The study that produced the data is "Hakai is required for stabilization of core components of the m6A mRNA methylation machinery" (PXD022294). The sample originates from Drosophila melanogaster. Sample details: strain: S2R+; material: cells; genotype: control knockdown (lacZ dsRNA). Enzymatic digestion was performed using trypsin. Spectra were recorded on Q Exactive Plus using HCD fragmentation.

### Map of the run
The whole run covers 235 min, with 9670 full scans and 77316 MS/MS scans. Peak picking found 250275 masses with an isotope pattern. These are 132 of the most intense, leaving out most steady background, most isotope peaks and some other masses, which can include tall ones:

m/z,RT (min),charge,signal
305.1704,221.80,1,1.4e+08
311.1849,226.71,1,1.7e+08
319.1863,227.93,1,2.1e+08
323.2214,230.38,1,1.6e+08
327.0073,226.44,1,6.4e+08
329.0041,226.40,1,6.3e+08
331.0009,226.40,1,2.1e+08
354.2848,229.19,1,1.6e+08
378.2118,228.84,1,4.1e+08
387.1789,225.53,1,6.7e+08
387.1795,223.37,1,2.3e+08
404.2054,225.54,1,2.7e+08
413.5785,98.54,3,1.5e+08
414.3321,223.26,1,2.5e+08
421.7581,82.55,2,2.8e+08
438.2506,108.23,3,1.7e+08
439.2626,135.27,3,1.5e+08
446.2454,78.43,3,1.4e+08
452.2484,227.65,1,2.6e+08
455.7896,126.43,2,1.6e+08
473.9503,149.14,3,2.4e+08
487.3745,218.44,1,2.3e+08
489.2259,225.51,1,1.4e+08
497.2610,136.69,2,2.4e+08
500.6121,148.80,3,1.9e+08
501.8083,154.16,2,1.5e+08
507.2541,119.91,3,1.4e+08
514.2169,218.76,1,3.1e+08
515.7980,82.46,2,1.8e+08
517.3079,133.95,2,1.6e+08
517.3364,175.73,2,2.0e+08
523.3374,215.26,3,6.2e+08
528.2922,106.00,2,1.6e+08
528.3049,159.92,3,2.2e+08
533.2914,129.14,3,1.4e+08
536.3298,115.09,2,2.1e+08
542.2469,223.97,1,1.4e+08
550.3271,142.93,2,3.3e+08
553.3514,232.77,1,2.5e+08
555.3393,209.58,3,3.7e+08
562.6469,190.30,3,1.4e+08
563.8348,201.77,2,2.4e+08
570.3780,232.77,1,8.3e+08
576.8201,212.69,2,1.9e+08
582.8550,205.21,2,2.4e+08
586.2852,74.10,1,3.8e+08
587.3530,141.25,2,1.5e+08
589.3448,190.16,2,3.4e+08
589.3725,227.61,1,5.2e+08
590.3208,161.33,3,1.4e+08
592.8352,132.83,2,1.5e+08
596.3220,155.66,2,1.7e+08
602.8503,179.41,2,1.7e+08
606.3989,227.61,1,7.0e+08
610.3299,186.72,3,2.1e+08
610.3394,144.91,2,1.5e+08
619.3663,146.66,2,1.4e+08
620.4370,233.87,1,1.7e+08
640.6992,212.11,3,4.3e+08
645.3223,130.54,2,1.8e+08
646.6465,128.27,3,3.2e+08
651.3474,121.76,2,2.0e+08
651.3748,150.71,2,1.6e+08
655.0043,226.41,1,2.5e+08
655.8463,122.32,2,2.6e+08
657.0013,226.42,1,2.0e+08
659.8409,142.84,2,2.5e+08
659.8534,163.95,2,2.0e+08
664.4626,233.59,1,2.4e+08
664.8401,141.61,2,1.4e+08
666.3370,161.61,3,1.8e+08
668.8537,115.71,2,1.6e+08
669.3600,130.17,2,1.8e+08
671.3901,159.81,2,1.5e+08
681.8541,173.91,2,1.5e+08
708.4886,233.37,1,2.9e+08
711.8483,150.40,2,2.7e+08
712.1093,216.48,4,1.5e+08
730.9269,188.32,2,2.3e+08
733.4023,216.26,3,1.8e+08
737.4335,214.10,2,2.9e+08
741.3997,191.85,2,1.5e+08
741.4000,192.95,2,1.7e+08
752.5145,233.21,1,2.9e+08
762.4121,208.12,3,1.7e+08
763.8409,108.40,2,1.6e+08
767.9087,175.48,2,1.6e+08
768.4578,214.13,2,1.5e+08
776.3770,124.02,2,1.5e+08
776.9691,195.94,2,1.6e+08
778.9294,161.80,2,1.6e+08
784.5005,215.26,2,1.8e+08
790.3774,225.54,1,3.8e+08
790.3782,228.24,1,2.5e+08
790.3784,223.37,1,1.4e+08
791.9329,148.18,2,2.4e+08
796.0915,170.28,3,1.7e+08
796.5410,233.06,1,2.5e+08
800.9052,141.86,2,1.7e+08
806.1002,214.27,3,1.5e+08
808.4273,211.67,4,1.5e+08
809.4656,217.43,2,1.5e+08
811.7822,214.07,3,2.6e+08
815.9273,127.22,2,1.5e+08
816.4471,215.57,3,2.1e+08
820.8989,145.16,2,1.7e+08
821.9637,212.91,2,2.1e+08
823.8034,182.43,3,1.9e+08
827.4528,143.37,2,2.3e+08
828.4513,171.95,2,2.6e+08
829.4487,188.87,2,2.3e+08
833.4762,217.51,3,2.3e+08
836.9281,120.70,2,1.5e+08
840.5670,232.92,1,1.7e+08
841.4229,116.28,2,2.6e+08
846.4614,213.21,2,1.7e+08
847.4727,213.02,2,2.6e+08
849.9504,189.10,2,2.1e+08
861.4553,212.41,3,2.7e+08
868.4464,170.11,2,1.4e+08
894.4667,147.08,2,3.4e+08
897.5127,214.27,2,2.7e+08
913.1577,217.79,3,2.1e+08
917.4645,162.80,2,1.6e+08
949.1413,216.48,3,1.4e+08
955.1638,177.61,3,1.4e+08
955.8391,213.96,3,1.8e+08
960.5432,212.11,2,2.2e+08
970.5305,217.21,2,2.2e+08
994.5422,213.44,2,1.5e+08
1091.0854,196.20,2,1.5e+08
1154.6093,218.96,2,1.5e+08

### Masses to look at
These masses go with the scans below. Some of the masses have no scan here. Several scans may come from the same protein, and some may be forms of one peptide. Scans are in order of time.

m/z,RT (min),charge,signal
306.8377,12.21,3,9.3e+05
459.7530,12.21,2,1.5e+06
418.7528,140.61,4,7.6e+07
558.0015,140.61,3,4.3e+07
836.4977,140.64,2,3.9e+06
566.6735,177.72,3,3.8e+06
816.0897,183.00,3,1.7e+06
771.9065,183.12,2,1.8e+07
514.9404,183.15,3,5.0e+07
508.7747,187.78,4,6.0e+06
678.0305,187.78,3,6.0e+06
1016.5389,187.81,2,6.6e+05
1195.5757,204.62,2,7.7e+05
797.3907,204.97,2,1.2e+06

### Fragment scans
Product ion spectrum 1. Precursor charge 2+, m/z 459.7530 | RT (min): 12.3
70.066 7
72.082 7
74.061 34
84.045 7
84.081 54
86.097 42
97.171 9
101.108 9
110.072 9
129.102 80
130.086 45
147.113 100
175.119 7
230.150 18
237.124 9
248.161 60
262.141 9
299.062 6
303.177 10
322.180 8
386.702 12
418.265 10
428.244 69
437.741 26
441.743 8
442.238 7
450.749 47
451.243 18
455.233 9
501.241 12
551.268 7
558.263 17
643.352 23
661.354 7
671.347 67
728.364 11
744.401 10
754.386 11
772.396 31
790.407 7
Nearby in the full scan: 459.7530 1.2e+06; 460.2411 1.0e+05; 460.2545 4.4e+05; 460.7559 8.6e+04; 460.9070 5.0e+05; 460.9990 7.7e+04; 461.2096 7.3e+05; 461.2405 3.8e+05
Interpreted peaks: y1 +K = 147.11, y2 +T = 248.16, y4 +GL = 418.27, y6 +NE = 661.35, b4 = 501.24, b5 +G = 558.26, b6 +L = 671.35, b7 +T = 772.40, b7^2+ = 386.70, y1-18 = 129.10, y1-17 = 130.09, y2-18 = 230.15, b7-18 = 754.39, a1 = 74.06, a6 = 643.35, a7 = 744.40, parent-18^2+ = 450.75, parent-17^2+ = 451.24, imm(E-18) = 84.05, imm(K-17) = 84.08, imm(L/I) = 86.10, imm(K) = 101.11
Hits:
- TRNEGLTK (confident)
From: Protein mini spindles (msps, Q9VEZ3)

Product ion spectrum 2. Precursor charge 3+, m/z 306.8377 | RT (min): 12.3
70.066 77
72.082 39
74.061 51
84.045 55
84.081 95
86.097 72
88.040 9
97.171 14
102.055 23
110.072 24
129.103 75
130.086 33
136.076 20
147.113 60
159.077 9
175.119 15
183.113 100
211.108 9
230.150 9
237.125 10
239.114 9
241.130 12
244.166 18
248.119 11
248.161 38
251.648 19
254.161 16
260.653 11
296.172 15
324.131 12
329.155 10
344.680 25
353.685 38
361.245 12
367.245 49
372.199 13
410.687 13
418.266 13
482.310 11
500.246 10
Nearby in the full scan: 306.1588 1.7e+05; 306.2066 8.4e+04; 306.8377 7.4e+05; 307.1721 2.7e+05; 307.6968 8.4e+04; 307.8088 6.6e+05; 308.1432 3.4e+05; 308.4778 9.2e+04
The same neutral mass as scan 1, in a different charge state and at about the same time. The peaks in common include scan 1's y1, y2 and y4.
Interpreted peaks: y1 +K = 147.11, y1^2+ = 74.06, y2 +T = 248.16, y3 +L = 361.25, y4 +G = 418.27, b3 +TRN = 372.20, y1-18 = 129.10, y1-17 = 130.09, y2-18 = 230.15, b2-17 = 241.13, imm(E-18) = 84.05, imm(K-17) = 84.08, imm(L/I) = 86.10, imm(E) = 102.06
Hits:
- TRNEGLTK (confident)
From: Protein mini spindles (msps, Q9VEZ3)

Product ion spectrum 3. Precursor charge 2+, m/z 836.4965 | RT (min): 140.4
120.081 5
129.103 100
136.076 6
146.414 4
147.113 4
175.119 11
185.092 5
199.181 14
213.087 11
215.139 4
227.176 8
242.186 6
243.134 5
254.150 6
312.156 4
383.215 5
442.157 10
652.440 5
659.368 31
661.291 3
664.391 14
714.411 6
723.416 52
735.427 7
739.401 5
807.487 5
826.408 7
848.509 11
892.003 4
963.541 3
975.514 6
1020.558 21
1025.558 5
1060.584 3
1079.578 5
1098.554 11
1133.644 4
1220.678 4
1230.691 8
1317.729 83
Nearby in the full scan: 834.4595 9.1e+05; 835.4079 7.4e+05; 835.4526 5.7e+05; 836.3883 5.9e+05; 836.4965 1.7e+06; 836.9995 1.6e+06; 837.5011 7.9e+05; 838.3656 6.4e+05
Interpreted peaks: y1 +R = 175.12, y3 +AH = 383.22, y6 +PAL = 664.39, y7 +A = 735.43, y8 +L = 848.51, y9 +D = 963.54, y10 +G = 1020.56, y11 +I = 1133.64, y12 +S = 1220.68, y13 +P = 1317.73, y13^2+ = 659.37, y14^2+ +K = 723.42, b2 +LI = 227.18, b6 = 652.44, y14-18^2+ = 714.41, a2 = 199.18, PS internal = 185.09, IK internal = 242.19
Hits:
- LIKPSIGDLAPALAHR (confident)
From: Protein mini spindles (msps, Q9VEZ3)

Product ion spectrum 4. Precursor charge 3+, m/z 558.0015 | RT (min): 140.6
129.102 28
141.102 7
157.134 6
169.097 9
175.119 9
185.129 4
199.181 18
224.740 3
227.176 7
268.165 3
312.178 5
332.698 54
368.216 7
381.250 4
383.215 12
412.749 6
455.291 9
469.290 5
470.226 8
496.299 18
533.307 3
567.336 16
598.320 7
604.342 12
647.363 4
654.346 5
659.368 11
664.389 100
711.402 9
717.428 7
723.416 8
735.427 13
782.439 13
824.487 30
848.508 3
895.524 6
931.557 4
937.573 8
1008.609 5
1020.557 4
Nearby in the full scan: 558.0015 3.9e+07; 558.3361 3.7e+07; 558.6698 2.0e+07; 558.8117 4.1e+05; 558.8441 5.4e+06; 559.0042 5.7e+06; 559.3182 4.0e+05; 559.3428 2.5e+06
Same neutral mass as scan 3, in a different charge state and at about the same time. Recurring here: that scan's y1, y3, y6, y7, y8, y10, y13^2+ and y14^2+.
Interpreted peaks: y1 +R = 175.12, y2 +H = 312.18, y3 +A = 383.22, y4 +L = 496.30, y5 +A = 567.34, y6 +P = 664.39, y6^2+ = 332.70, y7 +A = 735.43, y7^2+ = 368.22, y8 +L = 848.51, y10 +GD = 1020.56, y13^2+ +PSI = 659.37, y14^2+ +K = 723.42, b2 +LI = 227.18, b8 = 824.49, b8^2+ = 412.75, b9 +L = 937.57, b9^2+ = 469.29, b10 +A = 1008.61, y6-17 = 647.36, a2 = 199.18, AP-28 internal = 141.10, AP internal = 169.10, PSIGD internal = 470.23
Hits:
- LIKPSIGDLAPALAHR (confident)
From: Protein mini spindles (msps, Q9VEZ3)
Probably mixed in: ALTLIAASSLR (2+, m/z 558.34): b2 = 185.13, y5 = 533.31, y6 = 604.34, y7 = 717.43, y9 = 931.56

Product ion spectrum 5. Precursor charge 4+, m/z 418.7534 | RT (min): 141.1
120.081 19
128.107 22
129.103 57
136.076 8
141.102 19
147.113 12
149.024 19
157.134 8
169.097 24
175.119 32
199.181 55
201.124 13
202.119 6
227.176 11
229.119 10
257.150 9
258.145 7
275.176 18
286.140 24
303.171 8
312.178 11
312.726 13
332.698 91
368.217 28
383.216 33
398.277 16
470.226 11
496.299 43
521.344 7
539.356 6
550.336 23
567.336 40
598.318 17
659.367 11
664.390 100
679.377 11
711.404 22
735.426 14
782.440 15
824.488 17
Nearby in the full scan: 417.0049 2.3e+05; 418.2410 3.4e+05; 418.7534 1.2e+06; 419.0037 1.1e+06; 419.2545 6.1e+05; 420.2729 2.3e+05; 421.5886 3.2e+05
Same neutral mass as scan 4, at another charge and at about the same time. The peaks in common include scan 4's y3, y4, y5, y6, y6^2+, y7, y7^2+ and y13^2+.
Interpreted peaks: y1 +R = 175.12, y2 +H = 312.18, y3 +A = 383.22, y4 +L = 496.30, y5 +A = 567.34, y6 +P = 664.39, y6^2+ = 332.70, y7 +A = 735.43, y7^2+ = 368.22, y13^2+ = 659.37, b2 +LI = 227.18, b5 +KPS = 539.36, b8 +IGD = 824.49, b5-18 = 521.34, a2 = 199.18, AP-28 internal = 141.10, AP internal = 169.10, SI internal = 201.12, DL internal = 229.12, SIG internal = 258.15, IGD internal = 286.14, PSIGD internal = 470.23
Hits:
- LIKPSIGDLAPALAHR (confident)
From: Protein mini spindles (msps, Q9VEZ3)

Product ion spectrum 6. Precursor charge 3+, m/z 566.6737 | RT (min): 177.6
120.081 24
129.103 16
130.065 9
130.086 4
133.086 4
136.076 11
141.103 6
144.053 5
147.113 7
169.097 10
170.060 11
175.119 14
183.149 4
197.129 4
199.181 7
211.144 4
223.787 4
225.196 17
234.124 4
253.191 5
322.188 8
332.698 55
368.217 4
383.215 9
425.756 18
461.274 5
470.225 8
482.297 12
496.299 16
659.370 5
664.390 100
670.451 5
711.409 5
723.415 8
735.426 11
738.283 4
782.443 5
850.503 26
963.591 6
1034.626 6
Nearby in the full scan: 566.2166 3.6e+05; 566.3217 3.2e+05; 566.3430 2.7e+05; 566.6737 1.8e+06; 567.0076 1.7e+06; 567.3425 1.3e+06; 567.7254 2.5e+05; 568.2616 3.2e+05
Against scan 5, this peptide measures about 26.01 Da heavier. Shared peaks include that scan's y1, y3, y4, y6, y6^2+, y7, y7^2+ and y13^2+. Shifted by that mass: scan 5's b2 to 253.19, b8 to 850.50.
Interpreted peaks: y1 +R = 175.12, y3 +AH = 383.22, y4 +L = 496.30, y6 +PA = 664.39, y6^2+ = 332.70, y7 +A = 735.43, y7^2+ = 368.22, y13^2+ = 659.37, y14^2+ +K = 723.42, b2 +(+26)-LI = 253.19, b8 = 850.50, b8^2+ = 425.76, b9 +L = 963.59, b9^2+ = 482.30, b10 +A = 1034.63, a2 = 225.20, AP-28 internal = 141.10, AP internal = 169.10, LAH internal = 322.19, PSIGD internal = 470.23
Hits:
- (+26)-LIKPSIGDLAPALAHR (likely)
From: Protein mini spindles (msps, Q9VEZ3), if the peptide is right

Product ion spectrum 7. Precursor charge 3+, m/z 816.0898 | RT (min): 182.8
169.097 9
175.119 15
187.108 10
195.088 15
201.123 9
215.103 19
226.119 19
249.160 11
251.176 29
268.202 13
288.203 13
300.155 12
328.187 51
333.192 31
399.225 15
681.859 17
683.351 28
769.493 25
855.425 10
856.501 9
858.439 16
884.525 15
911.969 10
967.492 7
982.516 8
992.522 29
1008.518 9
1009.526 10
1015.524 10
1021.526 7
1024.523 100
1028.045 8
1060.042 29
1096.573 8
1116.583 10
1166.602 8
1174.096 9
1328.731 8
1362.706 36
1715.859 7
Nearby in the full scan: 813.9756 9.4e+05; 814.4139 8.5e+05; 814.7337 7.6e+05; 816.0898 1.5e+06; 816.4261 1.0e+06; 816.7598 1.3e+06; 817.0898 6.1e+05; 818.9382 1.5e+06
Interpreted peaks: y2 +WK = 333.19, y14^2+ = 855.43, y15^2+ +I = 911.97, y17^2+ +PQ = 1024.52, y18^2+ +A = 1060.04, y19^2+ +I = 1116.58, y20^2+ +D = 1174.10, b2 +VD = 215.10, b3 +I = 328.19, b4 +A = 399.23, y17-64^2+ = 992.52, y17-18^2+ = 1015.52, y18-64^2+ = 1028.05, b10-17 = 1021.53, a2 = 187.11, AP internal = 169.10, PQ internal = 226.12, DIA internal = 300.16
Hits:
- VDIAPQITEALLKEM(ox)SDKDWK (probable)
From: Protein mini spindles (msps, Q9VEZ3)

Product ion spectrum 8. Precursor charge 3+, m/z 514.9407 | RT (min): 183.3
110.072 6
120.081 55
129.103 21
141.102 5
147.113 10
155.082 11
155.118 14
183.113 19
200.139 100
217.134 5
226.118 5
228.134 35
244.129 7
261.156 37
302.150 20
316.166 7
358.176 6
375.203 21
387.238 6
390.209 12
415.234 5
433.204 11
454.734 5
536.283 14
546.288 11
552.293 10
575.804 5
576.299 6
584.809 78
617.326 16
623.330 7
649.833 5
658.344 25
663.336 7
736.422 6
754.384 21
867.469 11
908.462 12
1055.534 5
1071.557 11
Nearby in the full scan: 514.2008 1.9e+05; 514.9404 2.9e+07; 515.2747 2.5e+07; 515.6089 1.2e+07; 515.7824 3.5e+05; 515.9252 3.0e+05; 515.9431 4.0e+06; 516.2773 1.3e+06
Interpreted peaks: y1 +K = 147.11, y2 +N = 261.16, y4 +GD = 433.20, y5 +L = 546.29, y6 +A = 617.33, y7 +H = 754.38, y8 +L = 867.47, y10 +GF = 1071.56, y10^2+ = 536.28, y11^2+ +P = 584.81, y11^3+ = 390.21, y12^2+ +F = 658.34, b2 +NL = 228.13, b3 +F = 375.20, y1-18 = 129.10, y2-17 = 244.13, y11-17^2+ = 576.30, y12-17^2+ = 649.83, b3-17 = 358.18, b11-17^2+ = 575.80, a2 = 200.14, PG internal = 155.08, FPG internal = 302.15, LFPG internal = 415.23, PGFLH internal = 552.29, PGFLHA internal = 623.33, imm(H) = 110.07, imm(F) = 120.08
Hits:
- NLFPGFLHALGDNK (confident)
From: Protein mini spindles (msps, Q9VEZ3)

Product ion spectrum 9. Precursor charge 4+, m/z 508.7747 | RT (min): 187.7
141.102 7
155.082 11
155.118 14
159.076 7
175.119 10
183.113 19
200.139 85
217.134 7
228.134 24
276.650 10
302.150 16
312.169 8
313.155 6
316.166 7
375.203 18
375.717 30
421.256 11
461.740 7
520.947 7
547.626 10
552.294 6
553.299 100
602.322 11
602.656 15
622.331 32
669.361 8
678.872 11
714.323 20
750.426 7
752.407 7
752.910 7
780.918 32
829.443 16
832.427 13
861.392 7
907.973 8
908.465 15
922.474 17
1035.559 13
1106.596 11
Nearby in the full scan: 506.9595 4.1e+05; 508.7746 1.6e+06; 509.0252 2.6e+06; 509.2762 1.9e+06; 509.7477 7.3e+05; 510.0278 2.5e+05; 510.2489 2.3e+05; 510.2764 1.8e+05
Compared with scan 8, the neutral mass is about 489.27 Da heavier. Shared peaks include that scan's b2 and b3. Moved by the same mass, divided by the ion's charge: scan 8's y2 to 750.43 (y6 here), y4 to 922.47 (y8 here), y5 to 1035.56 (y9 here), y6 to 1106.60 (y10 here), y10^2+ to 780.92 (y14^2+ here).
Interpreted peaks: y1 +R = 175.12, y3 +FV = 421.26, y6 +NKS = 750.43, y6^2+ = 375.72, y8 +GD = 922.47, y8^2+ = 461.74, y9 +L = 1035.56, y10 +A = 1106.60, y11^2+ +H = 622.33, y12^2+ +L = 678.87, y13^2+ +F = 752.41, y14^2+ +G = 780.92, y14^3+ = 520.95, y15^2+ +P = 829.44, y15^3+ = 553.30, y16^3+ +F = 602.32, b2 +NL = 228.13, b3 +F = 375.20, a2 = 200.14, PG internal = 155.08, FPG internal = 302.15, PGFLH internal = 552.29, y16^3+ isotope = 602.66, y13^2+ isotope = 752.91
Hits:
- NLFPGFLHALGDNKSFVR (confident)
From: Protein mini spindles (msps, Q9VEZ3)

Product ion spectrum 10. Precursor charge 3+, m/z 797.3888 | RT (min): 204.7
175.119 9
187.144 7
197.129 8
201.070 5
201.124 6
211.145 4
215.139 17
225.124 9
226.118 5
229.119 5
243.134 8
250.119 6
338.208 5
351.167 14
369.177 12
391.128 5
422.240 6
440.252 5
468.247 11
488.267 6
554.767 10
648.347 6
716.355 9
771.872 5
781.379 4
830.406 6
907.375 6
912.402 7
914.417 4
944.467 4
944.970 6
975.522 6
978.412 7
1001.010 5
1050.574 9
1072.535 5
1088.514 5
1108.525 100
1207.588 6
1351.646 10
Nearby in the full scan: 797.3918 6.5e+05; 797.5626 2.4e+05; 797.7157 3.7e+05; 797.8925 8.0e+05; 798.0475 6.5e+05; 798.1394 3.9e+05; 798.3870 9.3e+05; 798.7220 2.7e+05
Interpreted peaks: y1 +R = 175.12, y8 = 907.38, y9 +A = 978.41, y9-64 = 914.42
Hits:
- IAQTTLAIC(nem)EQLATAM(ox)GAGC(nem)R with an M+2 precursor (possible)
From: Protein mini spindles (msps, Q9VEZ3), if the peptide is right

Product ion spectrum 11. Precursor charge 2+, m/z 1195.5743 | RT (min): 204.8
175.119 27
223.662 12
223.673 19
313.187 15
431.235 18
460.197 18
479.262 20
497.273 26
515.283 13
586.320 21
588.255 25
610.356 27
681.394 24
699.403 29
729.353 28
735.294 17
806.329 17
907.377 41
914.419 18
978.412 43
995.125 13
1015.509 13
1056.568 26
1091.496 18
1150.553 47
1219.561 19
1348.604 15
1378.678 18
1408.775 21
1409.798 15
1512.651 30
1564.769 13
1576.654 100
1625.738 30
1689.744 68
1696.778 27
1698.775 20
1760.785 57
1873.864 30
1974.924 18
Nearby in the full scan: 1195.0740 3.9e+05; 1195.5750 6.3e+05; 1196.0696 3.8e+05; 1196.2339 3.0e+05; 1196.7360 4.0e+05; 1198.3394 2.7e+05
Interpreted peaks: y1 +R = 175.12, y3 +GC(nem) = 460.20, y5 +GA = 588.26, y6 +M(ox) = 735.29, y7 +A = 806.33, y8 +T = 907.38, y9 +A = 978.41, y10 +L = 1091.50, y11 +Q = 1219.56, y12 +E = 1348.60, y13 +C(nem) = 1576.65, y14 +I = 1689.74, y15 +A = 1760.79, y16 +L = 1873.86, y17 +T = 1974.92, b3 +IAQ = 313.19, b5 +TT = 515.28, b7 +LA = 699.40, y9-64 = 914.42, y13-64 = 1512.65, y14-64 = 1625.74, y15-64 = 1696.78, b5-18 = 497.27, b6-18 = 610.36, b7-18 = 681.39
Hits:
- IAQTTLAIC(nem)EQLATAM(ox)GAGC(nem)R with an M+2 precursor (confident)
From: Protein mini spindles (msps, Q9VEZ3)

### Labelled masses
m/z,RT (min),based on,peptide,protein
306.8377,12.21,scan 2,TRNEGLTK,msps
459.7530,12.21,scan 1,TRNEGLTK,msps
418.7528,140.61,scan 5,LIKPSIGDLAPALAHR,msps
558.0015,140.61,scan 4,LIKPSIGDLAPALAHR,msps
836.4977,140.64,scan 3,LIKPSIGDLAPALAHR,msps
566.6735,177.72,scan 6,(+26)-LIKPSIGDLAPALAHR (uncertain),"msps, if the peptide is right"
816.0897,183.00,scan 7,VDIAPQITEALLKEM(ox)SDKDWK,msps
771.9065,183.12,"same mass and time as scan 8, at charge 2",NLFPGFLHALGDNK,msps
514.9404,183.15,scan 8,NLFPGFLHALGDNK,msps
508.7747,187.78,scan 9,NLFPGFLHALGDNKSFVR,msps
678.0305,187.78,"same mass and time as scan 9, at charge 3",NLFPGFLHALGDNKSFVR,msps
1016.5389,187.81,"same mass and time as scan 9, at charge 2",NLFPGFLHALGDNKSFVR,msps
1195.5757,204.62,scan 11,IAQTTLAIC(nem)EQLATAM(ox)GAGC(nem)R with an M+2 precursor,msps
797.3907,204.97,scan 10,IAQTTLAIC(nem)EQLATAM(ox)GAGC(nem)R with an M+2 precursor (uncertain),"msps, if the peptide is right"

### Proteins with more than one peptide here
- Scans 1, 2, 3, 4, 5, 7, 8, 9 and 11: 6 peptides of Protein mini spindles (msps, Q9VEZ3). These scans cover residues 855-883, 893-908, 916-936 and 941-958 of its 2042 residues. Scans 6 and 10 may belong here too.